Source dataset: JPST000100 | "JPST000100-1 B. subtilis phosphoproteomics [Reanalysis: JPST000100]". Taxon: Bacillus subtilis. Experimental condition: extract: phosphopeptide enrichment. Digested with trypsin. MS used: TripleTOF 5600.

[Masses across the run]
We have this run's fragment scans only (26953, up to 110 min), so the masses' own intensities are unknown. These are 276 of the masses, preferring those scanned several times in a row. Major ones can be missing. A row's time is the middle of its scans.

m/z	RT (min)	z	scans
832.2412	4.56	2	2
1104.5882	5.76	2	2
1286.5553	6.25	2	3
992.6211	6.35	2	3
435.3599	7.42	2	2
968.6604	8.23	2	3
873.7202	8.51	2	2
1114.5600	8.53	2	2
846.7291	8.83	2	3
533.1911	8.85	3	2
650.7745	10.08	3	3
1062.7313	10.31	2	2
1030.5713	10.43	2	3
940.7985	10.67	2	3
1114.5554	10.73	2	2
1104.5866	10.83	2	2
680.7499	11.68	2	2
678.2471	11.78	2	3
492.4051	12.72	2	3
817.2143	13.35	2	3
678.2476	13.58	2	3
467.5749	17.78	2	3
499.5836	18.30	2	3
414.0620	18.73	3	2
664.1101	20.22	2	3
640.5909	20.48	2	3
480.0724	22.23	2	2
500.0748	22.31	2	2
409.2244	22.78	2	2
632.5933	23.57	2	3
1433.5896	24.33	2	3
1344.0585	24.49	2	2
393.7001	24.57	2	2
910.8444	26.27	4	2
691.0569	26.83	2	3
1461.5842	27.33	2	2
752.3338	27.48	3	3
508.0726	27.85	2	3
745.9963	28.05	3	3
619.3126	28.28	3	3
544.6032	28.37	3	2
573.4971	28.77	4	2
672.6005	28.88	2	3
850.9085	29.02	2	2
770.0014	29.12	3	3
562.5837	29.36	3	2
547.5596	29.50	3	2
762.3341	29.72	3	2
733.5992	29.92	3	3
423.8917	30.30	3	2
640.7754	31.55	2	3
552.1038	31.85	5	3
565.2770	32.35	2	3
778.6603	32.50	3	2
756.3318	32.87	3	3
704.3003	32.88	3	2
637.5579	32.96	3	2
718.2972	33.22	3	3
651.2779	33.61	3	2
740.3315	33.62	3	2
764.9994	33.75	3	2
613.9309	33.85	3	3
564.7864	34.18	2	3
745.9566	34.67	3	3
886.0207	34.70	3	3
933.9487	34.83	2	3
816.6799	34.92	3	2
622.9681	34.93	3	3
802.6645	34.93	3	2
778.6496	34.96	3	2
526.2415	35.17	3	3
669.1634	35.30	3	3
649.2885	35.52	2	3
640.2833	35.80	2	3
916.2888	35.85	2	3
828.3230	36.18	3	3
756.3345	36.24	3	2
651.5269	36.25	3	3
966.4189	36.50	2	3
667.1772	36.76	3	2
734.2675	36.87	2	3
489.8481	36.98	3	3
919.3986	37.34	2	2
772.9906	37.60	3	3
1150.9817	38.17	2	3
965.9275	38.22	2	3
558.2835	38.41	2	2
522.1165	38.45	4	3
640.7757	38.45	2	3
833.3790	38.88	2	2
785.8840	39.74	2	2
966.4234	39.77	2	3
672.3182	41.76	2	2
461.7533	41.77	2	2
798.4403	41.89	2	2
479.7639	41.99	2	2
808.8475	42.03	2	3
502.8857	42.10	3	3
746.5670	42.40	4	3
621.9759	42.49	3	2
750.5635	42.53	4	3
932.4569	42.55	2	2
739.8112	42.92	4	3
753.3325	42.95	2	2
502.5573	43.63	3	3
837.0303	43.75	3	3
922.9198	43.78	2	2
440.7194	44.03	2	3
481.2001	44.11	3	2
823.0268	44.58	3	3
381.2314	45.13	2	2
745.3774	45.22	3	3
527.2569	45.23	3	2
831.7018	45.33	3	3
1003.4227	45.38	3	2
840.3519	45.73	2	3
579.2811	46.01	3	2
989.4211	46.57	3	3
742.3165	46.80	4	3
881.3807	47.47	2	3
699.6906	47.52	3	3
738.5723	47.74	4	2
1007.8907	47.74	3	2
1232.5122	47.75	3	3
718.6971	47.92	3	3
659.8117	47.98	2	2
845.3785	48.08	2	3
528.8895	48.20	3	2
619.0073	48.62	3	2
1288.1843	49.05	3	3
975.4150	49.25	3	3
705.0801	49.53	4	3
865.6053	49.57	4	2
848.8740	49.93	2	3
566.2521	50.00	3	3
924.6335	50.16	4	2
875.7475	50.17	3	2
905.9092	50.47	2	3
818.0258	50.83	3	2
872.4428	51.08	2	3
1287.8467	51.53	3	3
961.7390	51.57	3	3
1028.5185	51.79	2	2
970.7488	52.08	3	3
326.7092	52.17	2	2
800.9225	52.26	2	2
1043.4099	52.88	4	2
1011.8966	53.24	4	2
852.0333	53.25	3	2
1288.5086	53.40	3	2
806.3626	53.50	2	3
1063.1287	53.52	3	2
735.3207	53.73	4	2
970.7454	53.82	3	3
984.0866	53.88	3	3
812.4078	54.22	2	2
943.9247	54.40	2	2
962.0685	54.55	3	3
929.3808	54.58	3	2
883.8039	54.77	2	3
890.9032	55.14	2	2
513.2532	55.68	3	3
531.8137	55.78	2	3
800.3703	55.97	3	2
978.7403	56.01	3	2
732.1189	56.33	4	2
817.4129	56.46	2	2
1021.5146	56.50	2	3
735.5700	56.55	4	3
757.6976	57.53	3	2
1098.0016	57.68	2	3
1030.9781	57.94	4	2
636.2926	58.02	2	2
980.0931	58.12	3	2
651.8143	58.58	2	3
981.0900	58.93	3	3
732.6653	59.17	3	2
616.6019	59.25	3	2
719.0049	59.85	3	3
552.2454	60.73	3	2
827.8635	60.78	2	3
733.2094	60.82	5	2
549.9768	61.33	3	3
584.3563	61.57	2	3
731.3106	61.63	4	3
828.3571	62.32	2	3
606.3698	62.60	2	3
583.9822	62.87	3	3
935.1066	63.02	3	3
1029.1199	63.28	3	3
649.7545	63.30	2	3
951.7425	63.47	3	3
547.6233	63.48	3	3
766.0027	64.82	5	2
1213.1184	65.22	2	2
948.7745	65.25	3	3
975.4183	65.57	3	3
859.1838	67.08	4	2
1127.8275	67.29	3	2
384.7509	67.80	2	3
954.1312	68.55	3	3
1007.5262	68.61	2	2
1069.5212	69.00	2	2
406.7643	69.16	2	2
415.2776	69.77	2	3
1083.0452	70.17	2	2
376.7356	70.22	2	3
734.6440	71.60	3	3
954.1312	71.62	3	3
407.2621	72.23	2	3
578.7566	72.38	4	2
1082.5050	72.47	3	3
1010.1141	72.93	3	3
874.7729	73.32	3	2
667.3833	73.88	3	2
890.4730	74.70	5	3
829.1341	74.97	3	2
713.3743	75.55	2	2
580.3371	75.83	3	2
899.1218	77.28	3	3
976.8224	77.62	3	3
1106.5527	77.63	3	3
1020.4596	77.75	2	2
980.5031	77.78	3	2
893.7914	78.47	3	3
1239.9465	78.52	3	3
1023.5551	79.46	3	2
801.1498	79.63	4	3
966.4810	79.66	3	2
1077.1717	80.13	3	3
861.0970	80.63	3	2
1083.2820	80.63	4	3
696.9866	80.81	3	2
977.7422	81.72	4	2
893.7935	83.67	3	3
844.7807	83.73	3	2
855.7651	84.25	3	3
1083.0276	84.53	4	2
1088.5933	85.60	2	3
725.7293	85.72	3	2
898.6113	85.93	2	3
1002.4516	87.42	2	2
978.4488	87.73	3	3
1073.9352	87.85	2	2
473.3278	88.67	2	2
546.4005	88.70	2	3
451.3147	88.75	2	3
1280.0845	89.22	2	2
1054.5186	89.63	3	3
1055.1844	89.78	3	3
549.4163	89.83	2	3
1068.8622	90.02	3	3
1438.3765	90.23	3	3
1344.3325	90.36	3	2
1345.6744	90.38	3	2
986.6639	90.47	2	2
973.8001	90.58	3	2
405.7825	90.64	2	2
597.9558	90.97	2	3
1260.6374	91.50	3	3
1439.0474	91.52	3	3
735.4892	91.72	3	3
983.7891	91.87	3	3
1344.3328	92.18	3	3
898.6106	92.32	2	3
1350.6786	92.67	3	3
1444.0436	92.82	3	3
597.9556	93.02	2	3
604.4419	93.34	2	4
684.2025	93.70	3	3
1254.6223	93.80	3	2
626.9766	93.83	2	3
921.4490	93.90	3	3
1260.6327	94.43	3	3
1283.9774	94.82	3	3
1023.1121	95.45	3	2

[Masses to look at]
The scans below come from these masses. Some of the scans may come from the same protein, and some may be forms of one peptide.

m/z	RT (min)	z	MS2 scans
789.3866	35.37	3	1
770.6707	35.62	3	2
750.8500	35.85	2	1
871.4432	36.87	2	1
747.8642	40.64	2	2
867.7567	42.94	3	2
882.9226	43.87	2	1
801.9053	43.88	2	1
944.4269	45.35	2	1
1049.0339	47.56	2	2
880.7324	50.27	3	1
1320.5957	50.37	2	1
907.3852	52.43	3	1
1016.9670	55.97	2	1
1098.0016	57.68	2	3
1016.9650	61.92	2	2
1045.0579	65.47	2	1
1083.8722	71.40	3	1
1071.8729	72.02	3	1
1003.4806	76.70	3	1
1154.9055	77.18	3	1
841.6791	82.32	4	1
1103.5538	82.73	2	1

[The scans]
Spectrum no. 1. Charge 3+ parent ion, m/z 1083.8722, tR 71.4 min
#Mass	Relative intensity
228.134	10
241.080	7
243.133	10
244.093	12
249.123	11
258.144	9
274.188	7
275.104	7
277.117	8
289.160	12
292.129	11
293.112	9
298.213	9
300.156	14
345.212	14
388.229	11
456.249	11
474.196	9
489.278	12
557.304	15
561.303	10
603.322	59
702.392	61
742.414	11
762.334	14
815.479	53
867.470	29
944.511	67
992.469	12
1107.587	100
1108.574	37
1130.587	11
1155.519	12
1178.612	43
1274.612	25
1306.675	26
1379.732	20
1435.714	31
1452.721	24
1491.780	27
Possible identities:
1. IALEFVGHPQC(+57.02)TVNTFEQAYEIVNTVNR (very strong)
Source protein: Inosose isomerase (iolI, P42419)
Ions assigned: y2 289.16; y3 388.23; y4 489.28; y5 603.32; y6 702.39; y7 815.48; y8 944.51; y9 1107.59; y10 1178.61; y11 1306.68; y12 1435.71; b3 298.21; b8 867.47; b13 1452.72; b22(2+) 1274.61; internal LE 243.13; internal TF 249.12; internal YE-18 275.10; internal EF 277.12; internal YE 293.11

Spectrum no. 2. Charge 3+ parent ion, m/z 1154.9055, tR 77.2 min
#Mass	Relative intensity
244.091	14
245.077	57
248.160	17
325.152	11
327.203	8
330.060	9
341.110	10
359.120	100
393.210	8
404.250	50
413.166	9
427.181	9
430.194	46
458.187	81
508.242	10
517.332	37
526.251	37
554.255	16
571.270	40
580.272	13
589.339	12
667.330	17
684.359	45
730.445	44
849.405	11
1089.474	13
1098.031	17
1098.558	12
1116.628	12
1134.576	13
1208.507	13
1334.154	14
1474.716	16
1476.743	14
Possible identities:
1. DENVLLIGEDVAGGAAVDHLQDDEAWGGVLGVTK (strong)
Source protein: Acetoin:2,6-dichlorophenolindophenol oxidoreductase subunit beta (acoB, O34591)
Ions assigned: y2 248.16; y4 404.25; y5 517.33; y8 730.45; y14 1474.72; y22(2+) 1098.03; b2 245.08; b3 359.12; b4 458.19; b5 571.27; b6 684.36; b3-18 341.11; b6-17 667.33; a4 430.19; internal EN 244.09; internal NVL 327.20

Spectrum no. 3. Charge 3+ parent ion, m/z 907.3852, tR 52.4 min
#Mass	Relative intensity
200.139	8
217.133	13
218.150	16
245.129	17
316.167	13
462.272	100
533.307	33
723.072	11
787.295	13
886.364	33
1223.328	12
Possible identities:
1. YDAANHDVISNAS(+79.97)C(+57.02)TTNC(+57.02)LAPFAK (very weak)
2. YDAANHDVIS(+79.97)NASC(+57.02)TTNC(+57.02)LAPFAK (very weak)
3. YDAANHDVISNASC(+57.02)T(+79.97)TNC(+57.02)LAPFAK (very weak)
4. YDAANHDVISNASC(+57.02)TT(+79.97)NC(+57.02)LAPFAK (very weak)
Positional isomers that this scan does not fully resolve.
Source protein: Glyceraldehyde-3-phosphate dehydrogenase 1 (gapA, P09124), if the peptide is right
Ions assigned, taking the likeliest candidate: y2 218.15; y4 462.27; y5 533.31; b7 787.30; b8 886.36; y2-18 200.14; internal PF-28 217.13; internal PF 245.13; internal APF 316.17

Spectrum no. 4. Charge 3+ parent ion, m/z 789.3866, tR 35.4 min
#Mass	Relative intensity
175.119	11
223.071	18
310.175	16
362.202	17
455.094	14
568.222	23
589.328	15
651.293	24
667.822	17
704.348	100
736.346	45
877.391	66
Possible identities:
1. EQQAGHTYHIKPVPEPEDYK (weak)
Source protein: Isochorismate synthase DhbC (dhbC, P45744), if the peptide is right
Ions assigned: y2 310.18; y7 877.39; b6 651.29; internal PEPED 568.22

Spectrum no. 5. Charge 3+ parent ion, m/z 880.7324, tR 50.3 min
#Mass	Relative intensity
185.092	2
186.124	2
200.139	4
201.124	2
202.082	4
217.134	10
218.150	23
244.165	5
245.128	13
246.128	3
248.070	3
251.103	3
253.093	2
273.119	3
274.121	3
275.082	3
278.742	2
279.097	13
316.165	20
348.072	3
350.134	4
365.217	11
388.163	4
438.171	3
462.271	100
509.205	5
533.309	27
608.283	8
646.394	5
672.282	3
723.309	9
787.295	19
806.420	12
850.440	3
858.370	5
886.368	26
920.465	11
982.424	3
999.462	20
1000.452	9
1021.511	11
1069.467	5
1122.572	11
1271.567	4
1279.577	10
Possible identities:
1. YDAANHDVISNASC(+57.02)TTNC(+57.02)LAPFAK (very strong)
Source protein: Glyceraldehyde-3-phosphate dehydrogenase 1 (gapA, P09124)
Ions assigned: y2 218.15; y3 365.22; y4 462.27; y5 533.31; y6 646.39; y7 806.42; y8 920.47; y9 1021.51; y10 1122.57; b2 279.10; b3 350.13; b6 672.28; b7 787.30; b8 886.37; b9 999.46; b12 1271.57; y2-18 200.14; y2-17 201.12; b9-17 982.42; b10-17 1069.47; a2 251.10; a8 858.37; internal SN 202.08; internal PF-28 217.13; internal PF 245.13; internal C(+57.02)L-28 246.13; internal SC(+57.02) 248.07; internal HD 253.09; internal SNA 273.12; internal C(+57.02)L 274.12; internal NC(+57.02) 275.08; internal APF 316.17; internal NC(+57.02)L 388.16; internal ANHD 438.17

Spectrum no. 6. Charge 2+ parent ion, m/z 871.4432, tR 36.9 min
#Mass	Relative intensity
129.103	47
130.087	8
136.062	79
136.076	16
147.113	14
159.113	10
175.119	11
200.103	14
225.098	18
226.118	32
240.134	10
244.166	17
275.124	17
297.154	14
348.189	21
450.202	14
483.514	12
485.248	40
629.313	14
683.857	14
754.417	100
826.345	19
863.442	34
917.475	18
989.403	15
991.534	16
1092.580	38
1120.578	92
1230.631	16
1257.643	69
Possible identities:
1. RLNYFSPIEHHSNK (strong)
Source protein: Nitrate reductase alpha chain (narG, P42175)
Ions assigned: y1 147.11; y3 348.19; y4 485.25; b8 991.53; b9 1120.58; b10 1257.64; y1-18 129.10; y1-17 130.09; a9 1092.58; Imm-Y 136.08

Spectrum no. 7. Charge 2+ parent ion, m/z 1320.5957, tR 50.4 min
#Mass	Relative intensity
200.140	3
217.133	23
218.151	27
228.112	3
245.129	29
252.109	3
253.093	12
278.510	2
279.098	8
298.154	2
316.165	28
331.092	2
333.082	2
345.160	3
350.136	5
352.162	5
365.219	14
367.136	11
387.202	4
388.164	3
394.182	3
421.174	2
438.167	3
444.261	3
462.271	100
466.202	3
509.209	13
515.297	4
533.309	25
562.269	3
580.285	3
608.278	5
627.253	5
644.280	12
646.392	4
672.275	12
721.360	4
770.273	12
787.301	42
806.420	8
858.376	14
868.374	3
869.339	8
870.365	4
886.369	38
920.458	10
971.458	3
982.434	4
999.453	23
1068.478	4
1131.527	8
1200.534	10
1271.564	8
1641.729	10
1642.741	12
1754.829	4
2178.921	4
Same neutral mass as scan 5, in a different charge state and at about the same time. Recurring here: that scan's b12, y2, y3, y4, y5, y6, y7 and y8.
Possible identities:
1. YDAANHDVISNASC(+57.02)TTNC(+57.02)LAPFAK (very strong)
Source protein: Glyceraldehyde-3-phosphate dehydrogenase 1 (gapA, P09124)
Ions assigned: y2 218.15; y3 365.22; y4 462.27; y5 533.31; y6 646.39; y7 806.42; y8 920.46; y15 1641.73; y16 1754.83; b2 279.10; b3 350.14; b4 421.17; b6 672.28; b7 787.30; b8 886.37; b9 999.45; b11 1200.53; b12 1271.56; b20 2178.92; y2-18 200.14; y4-18 444.26; b7-17 770.27; b8-17 869.34; b9-17 982.43; b10-18 1068.48; a6 644.28; a8 858.38; a9 971.46; internal PF-28 217.13; internal PF 245.13; internal NH 252.11; internal HD 253.09; internal APF 316.17; internal C(+57.02)LA 345.16; internal HDV 352.16; internal NHD 367.14; internal APFA 387.20; internal NC(+57.02)L 388.16; internal AANH 394.18; internal NHDV 466.20; y15 iso1 1642.74

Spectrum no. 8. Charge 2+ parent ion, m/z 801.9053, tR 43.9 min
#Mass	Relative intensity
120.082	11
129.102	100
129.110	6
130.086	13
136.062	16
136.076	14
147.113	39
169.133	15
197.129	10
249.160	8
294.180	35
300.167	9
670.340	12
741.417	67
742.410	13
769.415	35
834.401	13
Possible identities:
1. WRNVNVPGEQEFK (strong)
Source protein: NADH dehydrogenase (ahpF, P42974)
Ions assigned: y1 147.11; y2 294.18; y7 834.40; b5 670.34; b6 769.42; y1-18 129.10; y1-17 130.09; a6 741.42; Imm-F 120.08

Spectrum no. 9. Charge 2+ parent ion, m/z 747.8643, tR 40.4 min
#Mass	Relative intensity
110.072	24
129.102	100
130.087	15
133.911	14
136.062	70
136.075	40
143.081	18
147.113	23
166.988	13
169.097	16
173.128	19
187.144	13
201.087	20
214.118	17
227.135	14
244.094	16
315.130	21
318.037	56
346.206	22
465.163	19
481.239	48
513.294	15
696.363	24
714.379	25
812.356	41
Possible identities:
1. AAAENIIPTS(+79.97)TGAAK (very weak)
2. AAAENIIPT(+79.97)STGAAK (very weak)
3. AAAENIIPTST(+79.97)GAAK (very weak)
Positional isomers that this scan does not fully resolve.
Source protein: Glyceraldehyde-3-phosphate dehydrogenase 1 (gapA, P09124)
Ions assigned, taking the likeliest candidate: y1 147.11; y4 346.21; y8 812.36; b2 143.08; b3 214.12; y1-18 129.10; y1-17 130.09; y8-98 714.38; internal AEN 315.13

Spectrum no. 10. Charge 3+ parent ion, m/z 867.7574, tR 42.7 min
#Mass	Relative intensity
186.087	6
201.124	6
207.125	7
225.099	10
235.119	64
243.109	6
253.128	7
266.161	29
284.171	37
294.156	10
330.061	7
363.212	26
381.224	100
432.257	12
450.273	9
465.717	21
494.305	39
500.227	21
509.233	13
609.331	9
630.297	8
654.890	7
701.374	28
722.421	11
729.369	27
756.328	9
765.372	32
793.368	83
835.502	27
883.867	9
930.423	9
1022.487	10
Possible identities:
1. RGMM(+15.99)TTVHSYTNDQQILDLPHK (weak)
2. RGM(+15.99)MTTVHSYTNDQQILDLPHK (weak)
Positional isomers that this scan does not fully resolve.
Source protein: Glyceraldehyde-3-phosphate dehydrogenase 1 (gapA, P09124)
Ions assigned, taking the likeliest candidate: y2 284.17; y3 381.22; y4 494.31; y5 609.33; y6 722.42; y7 835.50; b7 793.37; b8 930.42; b8(2+) 465.72; b9(2+) 509.23; y2-18 266.16; y3-18 363.21; b6-64 630.30; b7-64 729.37; b9-18(2+) 500.23; a7 765.37; internal TV 201.12; internal PH-28 207.13; internal HS 225.10; internal PH 235.12

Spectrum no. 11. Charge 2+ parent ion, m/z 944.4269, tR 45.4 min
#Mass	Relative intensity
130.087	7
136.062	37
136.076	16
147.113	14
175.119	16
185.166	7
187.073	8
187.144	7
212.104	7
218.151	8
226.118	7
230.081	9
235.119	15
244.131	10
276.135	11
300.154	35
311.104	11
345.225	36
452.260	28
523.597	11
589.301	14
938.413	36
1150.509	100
Possible identities:
1. DAIYM(+15.99)KPDFSDEDGIR (strong)
Source protein: Uncharacterized ABC transporter ATP-binding protein YkpA (ykpA, O31716)
Ions assigned: y1 175.12; y3 345.23; y5 589.30; y8 938.41; y10 1150.51; b2 187.07; b3 300.15; internal YM(+15.99) 311.10; Imm-Y 136.08

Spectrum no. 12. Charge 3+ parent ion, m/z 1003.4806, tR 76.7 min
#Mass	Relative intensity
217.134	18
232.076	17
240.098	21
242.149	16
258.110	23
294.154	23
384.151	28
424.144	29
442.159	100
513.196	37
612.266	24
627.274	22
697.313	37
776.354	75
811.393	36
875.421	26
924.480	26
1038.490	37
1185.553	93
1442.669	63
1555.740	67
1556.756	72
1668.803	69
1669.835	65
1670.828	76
Possible identities:
1. QGTDGALAMAMGHVILQEFYVNQETER (strong)
Source protein: Nitrate reductase alpha chain (narG, P42175)
Ions assigned: y6 776.35; y7 875.42; y8 1038.49; y9 1185.55; y11 1442.67; y12 1555.74; b4-18 384.15; b5-17 442.16; b6-17 513.20; b8-17 697.31; b13-18(2+) 612.27; internal QE-18 240.10; internal LQ 242.15; internal QE 258.11; internal GHV 294.15; y12 iso1 1556.76

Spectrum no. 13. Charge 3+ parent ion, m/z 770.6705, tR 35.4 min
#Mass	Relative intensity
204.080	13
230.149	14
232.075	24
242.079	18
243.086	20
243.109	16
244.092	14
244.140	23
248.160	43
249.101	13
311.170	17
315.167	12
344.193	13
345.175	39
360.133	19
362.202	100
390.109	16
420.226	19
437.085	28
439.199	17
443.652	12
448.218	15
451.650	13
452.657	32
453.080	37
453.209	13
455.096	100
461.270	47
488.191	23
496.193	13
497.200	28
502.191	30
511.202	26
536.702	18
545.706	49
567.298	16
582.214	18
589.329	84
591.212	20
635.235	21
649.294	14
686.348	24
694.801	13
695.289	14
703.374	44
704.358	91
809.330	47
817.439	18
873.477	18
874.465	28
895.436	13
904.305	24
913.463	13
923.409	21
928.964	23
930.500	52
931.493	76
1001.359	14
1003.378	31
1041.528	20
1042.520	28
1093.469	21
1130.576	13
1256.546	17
Possible identities:
1. KIEEQHEC(+57.02)YGNIC(+57.02)NDC(+57.02)IK (strong)
Source protein: Uncharacterized protein YhfH (yhfH, O07606)
Ions assigned: y3 420.23; y5 649.29; y6 809.33; y9 1093.47; y10 1256.55; b11(2+) 694.80; b7-17(2+) 439.20

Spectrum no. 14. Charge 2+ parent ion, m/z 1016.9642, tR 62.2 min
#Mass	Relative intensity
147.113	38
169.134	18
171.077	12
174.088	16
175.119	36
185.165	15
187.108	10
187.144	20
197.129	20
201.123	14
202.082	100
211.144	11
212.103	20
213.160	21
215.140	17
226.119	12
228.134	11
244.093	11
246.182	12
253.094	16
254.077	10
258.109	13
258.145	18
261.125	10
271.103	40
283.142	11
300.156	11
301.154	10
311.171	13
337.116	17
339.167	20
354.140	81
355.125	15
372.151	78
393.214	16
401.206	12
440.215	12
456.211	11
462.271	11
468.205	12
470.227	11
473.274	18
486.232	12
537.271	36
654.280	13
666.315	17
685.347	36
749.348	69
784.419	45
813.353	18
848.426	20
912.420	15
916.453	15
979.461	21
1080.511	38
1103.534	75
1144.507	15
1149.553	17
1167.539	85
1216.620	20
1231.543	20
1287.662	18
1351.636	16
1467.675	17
Possible identities:
1. NSSTIDALSTMVM(+15.99)EGSM(+15.99)VK (very strong)
Source protein: Glyceraldehyde-3-phosphate dehydrogenase 1 (gapA, P09124)
Ions assigned: y1 147.11; y2 246.18; y3 393.21; y5 537.27; y6 666.32; y7 813.35; y8 912.42; y10 1144.51; y11 1231.54; b2 202.08; y5-64 473.27; y7-64 749.35; y9-64 979.46; y10-64 1080.51; y11-64 1167.54; b3-18 271.10; b4-18 372.15; a2 174.09; internal IDA 300.16; internal TIDA 401.21

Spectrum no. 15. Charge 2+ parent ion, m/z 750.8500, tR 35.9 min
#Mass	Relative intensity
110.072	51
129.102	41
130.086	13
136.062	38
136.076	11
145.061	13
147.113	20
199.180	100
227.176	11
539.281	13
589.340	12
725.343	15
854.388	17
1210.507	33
Possible identities:
1. IISGEM(+15.99)EADSGTFK (strong)
Source protein: Uncharacterized ABC transporter ATP-binding protein YkpA (ykpA, O31716)
Ions assigned: y1 147.11; y5 539.28; y7 725.34; y8 854.39; b2 227.18; y1-18 129.10; y1-17 130.09; a2 199.18; internal SG 145.06

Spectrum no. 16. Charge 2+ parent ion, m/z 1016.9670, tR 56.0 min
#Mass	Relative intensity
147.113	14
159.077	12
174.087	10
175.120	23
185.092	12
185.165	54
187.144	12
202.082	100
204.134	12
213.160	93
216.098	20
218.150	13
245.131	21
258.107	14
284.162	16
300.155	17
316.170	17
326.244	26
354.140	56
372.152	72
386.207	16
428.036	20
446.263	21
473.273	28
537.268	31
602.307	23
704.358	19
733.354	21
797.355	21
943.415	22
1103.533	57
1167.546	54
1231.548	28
Same precursor as scan 14, but 6 min earlier. A modification may sit on another residue here, which would move the fragments between the two sites. Recurring here: scan 14's b2, y1, y5 and y11.
Possible identities:
1. NSSTIDALSTM(+15.99)VMEGSM(+15.99)VK (moderate)
2. NSSTIDALSTM(+15.99)VM(+15.99)EGSMVK (very weak)
Positional isomers that this scan does not fully resolve.
Source protein: Glyceraldehyde-3-phosphate dehydrogenase 1 (gapA, P09124)
Ions assigned, taking the likeliest candidate: y1 147.11; y5 537.27; y7 797.36; y11 1231.55; b2 202.08; y5-64 473.27; y7-64 733.35; y11-64 1167.55; b4-18 372.15; a2 174.09; internal IDA 300.16

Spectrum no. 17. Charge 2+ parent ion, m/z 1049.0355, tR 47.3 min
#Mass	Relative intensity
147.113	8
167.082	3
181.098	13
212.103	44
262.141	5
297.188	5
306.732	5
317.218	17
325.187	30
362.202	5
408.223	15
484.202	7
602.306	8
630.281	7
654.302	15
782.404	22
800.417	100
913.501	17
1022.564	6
Possible identities:
1. IKGQFPEIQINSYMDSVK (weak)
Source protein: FtsX-like permease family protein (P5633_22050, A0AC62A467), if the peptide is right
Ions assigned: y1 147.11; b7 800.42; b8 913.50; b7-18 782.40

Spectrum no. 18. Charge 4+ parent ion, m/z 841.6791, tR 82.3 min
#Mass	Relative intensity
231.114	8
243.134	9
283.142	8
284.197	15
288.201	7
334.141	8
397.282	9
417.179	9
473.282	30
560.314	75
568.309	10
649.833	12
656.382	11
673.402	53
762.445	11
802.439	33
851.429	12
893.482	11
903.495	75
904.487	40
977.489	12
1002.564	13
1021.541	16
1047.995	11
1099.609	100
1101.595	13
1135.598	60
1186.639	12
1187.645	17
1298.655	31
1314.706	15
Possible identities:
1. AVLLIHDMQNYFVDAFTAGASPVTELSANIR (very strong)
Source protein: Isochorismatase (dhbB, P45743)
Ions assigned: y2 288.20; y4 473.28; y5 560.31; y6 673.40; y7 802.44; y8 903.50; y9 1002.56; y10 1099.61; y11 1186.64; y13 1314.71; b3 284.20; b4 397.28; b7 762.45; b8 893.48; b9 1021.54; b10 1135.60; b10(2+) 568.31; b11 1298.66; b11(2+) 649.83; y6-17 656.38; internal EL 243.13; internal DAF 334.14; y11 iso1 1187.65

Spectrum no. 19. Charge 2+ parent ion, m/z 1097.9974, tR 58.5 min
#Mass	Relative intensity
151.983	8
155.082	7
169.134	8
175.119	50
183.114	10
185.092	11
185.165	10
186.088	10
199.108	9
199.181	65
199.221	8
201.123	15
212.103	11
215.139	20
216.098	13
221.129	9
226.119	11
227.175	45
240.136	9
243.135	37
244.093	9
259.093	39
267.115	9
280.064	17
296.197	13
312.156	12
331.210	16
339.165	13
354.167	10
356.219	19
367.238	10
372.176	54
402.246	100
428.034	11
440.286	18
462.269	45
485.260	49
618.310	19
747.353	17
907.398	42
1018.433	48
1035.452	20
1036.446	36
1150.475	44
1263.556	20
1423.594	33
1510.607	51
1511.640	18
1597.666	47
Possible identities:
1. ILEELSSC(+57.02)LDQC(+57.02)ETDAGVR (very strong)
Source protein: Probable enoyl-CoA hydratase (fadB, P94549)
Ions assigned: y1 175.12; y3 331.21; y4 402.25; y6 618.31; y7 747.35; y8 907.40; y9 1035.45; y10 1150.48; y11 1263.56; y12 1423.59; y13 1510.61; y14 1597.67; b2 227.18; b3 356.22; b4 485.26; y9-17 1018.43; a2 199.18; internal LS-18 183.11; internal LS 201.12; internal LE-28 215.14; internal DQ-28 216.10; internal LE 243.14; internal DQ 244.09; internal EE 259.09; internal LEE-18 354.17; internal LEE 372.18

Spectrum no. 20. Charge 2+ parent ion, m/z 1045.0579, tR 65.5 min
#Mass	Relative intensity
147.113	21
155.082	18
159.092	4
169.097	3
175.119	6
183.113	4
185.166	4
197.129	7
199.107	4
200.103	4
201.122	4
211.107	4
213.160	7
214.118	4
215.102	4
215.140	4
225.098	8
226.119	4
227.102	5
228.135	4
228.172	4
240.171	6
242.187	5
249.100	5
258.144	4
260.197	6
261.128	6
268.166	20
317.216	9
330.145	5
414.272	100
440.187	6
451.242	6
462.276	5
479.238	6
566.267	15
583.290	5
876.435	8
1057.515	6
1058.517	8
Possible identities:
1. AAAQHSQSLYGLFTSIPGLK (strong)
Source protein: Acetoin:2,6-dichlorophenolindophenol oxidoreductase subunit beta (acoB, O34591)
Ions assigned: y1 147.11; y2 260.20; y3 317.22; y4 414.27; b3 214.12; b5 479.24; b6 566.27; b10 1057.52; y2-18 242.19; b9-18 876.44; a5 451.24; internal PG 155.08; internal SL-18 183.11; internal AQ 200.10; internal SL 201.12; internal HS 225.10; internal IPG 268.17; internal HSQS 440.19; b10 iso1 1058.52

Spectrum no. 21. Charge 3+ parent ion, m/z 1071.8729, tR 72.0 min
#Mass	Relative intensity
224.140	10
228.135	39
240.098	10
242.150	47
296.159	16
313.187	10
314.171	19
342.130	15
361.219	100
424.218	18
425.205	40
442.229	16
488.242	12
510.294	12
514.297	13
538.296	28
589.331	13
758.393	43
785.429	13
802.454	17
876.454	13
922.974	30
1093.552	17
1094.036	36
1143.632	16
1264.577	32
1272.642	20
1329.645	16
Possible identities:
1. QIAELLQETPEDITDQEDLLDRGLDSVR via the M+2 peak (moderate)
2. QIAELLQ(+0.98)ETPEDITDQEDLLDRGLDSVR via the M+1 peak (very weak)
The 1 Da shift has two readings: isotope or deamidation.
Source protein: Isochorismatase (dhbB, P45743)
Ions assigned, taking the likeliest candidate: y3 361.22; y5 589.33; y7 802.45; y13(2+) 758.39; y16(2+) 922.97; b2 242.15; b3 313.19; b4 442.23; y7-17 785.43; b2-18 224.14; b3-17 296.16; b4-18 424.22; b4-17 425.21; internal IAE 314.17; internal PED 342.13

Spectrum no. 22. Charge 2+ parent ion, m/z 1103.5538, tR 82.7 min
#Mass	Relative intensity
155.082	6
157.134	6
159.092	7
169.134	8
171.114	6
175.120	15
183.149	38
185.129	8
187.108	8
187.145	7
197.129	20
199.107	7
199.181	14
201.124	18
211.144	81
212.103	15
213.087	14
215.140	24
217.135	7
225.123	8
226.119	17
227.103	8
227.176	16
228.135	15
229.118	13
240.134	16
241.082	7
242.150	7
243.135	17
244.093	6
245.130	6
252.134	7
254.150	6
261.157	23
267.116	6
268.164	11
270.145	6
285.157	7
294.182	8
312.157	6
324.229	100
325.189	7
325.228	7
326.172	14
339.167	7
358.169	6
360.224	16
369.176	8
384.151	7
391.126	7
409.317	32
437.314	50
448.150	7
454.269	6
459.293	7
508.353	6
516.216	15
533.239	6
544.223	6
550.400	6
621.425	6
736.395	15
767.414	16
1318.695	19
Possible identities:
1. M(+15.99)ENGIVDLPATLAEALEEFK (strong)
Source protein: Glutamine synthetase (glnA, P12425)
Ions assigned: y2 294.18; y6 736.40; y12 1318.70; b3 391.13; b4 448.15; b2-64 213.09; b4-64 384.15

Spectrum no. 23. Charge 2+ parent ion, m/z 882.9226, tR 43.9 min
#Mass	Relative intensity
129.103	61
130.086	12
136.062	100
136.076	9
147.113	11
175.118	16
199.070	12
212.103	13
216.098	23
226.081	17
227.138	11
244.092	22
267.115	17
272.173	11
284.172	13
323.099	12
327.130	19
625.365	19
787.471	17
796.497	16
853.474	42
Possible identities:
1. ENNPNDEVVELDLHK (strong)
Source protein: FMN-dependent NADH:quinone oxidoreductase 1 (azoR1, O35022)
Ions assigned: y1 147.11; y2 284.17; y5 625.37; y7 853.47; b2 244.09; y1-18 129.10; y1-17 130.09; b2-18 226.08; a2 216.10; internal PND 327.13

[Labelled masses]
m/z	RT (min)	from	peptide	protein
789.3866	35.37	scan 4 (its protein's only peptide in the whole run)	EQQAGHTYHIKPVPEPEDYK (uncertain)	dhbC, if the peptide is right (rests on one peptide)
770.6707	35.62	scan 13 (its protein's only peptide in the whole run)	KIEEQHEC(+57.02)YGNIC(+57.02)NDC(+57.02)IK	yhfH (rests on one peptide)
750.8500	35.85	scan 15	IISGEM(+15.99)EADSGTFK	ykpA
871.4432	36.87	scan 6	RLNYFSPIEHHSNK	narG
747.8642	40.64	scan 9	AAAENIIPTS(+79.97)TGAAK (site uncertain)	gapA
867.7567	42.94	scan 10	RGMM(+15.99)TTVHSYTNDQQILDLPHK (site uncertain)	gapA
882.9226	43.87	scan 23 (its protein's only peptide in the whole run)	ENNPNDEVVELDLHK	azoR1 (rests on one peptide)
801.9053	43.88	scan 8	WRNVNVPGEQEFK	ahpF
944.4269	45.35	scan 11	DAIYM(+15.99)KPDFSDEDGIR	ykpA
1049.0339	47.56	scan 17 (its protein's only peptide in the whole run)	IKGQFPEIQINSYMDSVK (uncertain)	FtsX-like permease family protein (A0AC62A467), if the peptide is right (rests on one peptide)
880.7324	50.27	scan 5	YDAANHDVISNASC(+57.02)TTNC(+57.02)LAPFAK	gapA
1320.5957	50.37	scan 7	YDAANHDVISNASC(+57.02)TTNC(+57.02)LAPFAK	gapA
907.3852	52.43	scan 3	YDAANHDVISNAS(+79.97)C(+57.02)TTNC(+57.02)LAPFAK (only a guess)	gapA, if the peptide is right
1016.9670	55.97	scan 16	NSSTIDALSTM(+15.99)VMEGSM(+15.99)VK (site uncertain)	gapA
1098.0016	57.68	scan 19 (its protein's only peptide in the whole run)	ILEELSSC(+57.02)LDQC(+57.02)ETDAGVR	fadB (rests on one peptide)
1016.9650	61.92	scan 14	NSSTIDALSTMVM(+15.99)EGSM(+15.99)VK	gapA
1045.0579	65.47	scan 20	AAAQHSQSLYGLFTSIPGLK	acoB
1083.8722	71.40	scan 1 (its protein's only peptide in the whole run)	IALEFVGHPQC(+57.02)TVNTFEQAYEIVNTVNR	iolI (rests on one peptide)
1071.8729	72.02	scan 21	QIAELLQETPEDITDQEDLLDRGLDSVR via the M+2 peak (uncertain)	dhbB
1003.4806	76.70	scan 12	QGTDGALAMAMGHVILQEFYVNQETER	narG
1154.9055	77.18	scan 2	DENVLLIGEDVAGGAAVDHLQDDEAWGGVLGVTK	acoB
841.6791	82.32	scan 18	AVLLIHDMQNYFVDAFTAGASPVTELSANIR	dhbB
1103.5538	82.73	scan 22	M(+15.99)ENGIVDLPATLAEALEEFK	glnA

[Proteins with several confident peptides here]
- Scans 2 and 20: 2 peptides of Acetoin:2,6-dichlorophenolindophenol oxidoreductase subunit beta (acoB, O34591). These scans cover residues 22-55 and 138-157 of its 342 residues.
- Scans 5, 7, 9, 10, 14 and 16: 4 peptides of Glyceraldehyde-3-phosphate dehydrogenase 1 (gapA, P09124). These scans cover residues 139-162, 172-193, 200-214 and 290-308 of its 335 residues. Scan 3 may belong here too.
- Scans 6 and 12: 2 peptides of Nitrate reductase alpha chain (narG, P42175). These scans cover residues 12-25 and 304-330 of its 1228 residues.
- Scans 11 and 15: 2 peptides of Uncharacterized ABC transporter ATP-binding protein YkpA (ykpA, O31716). These scans cover residues 100-115 and 364-377 of its 540 residues.
- Scans 18 and 21: 2 peptides of Isochorismatase (dhbB, P45743). These scans cover residues 31-61 and 238-265 of its 312 residues.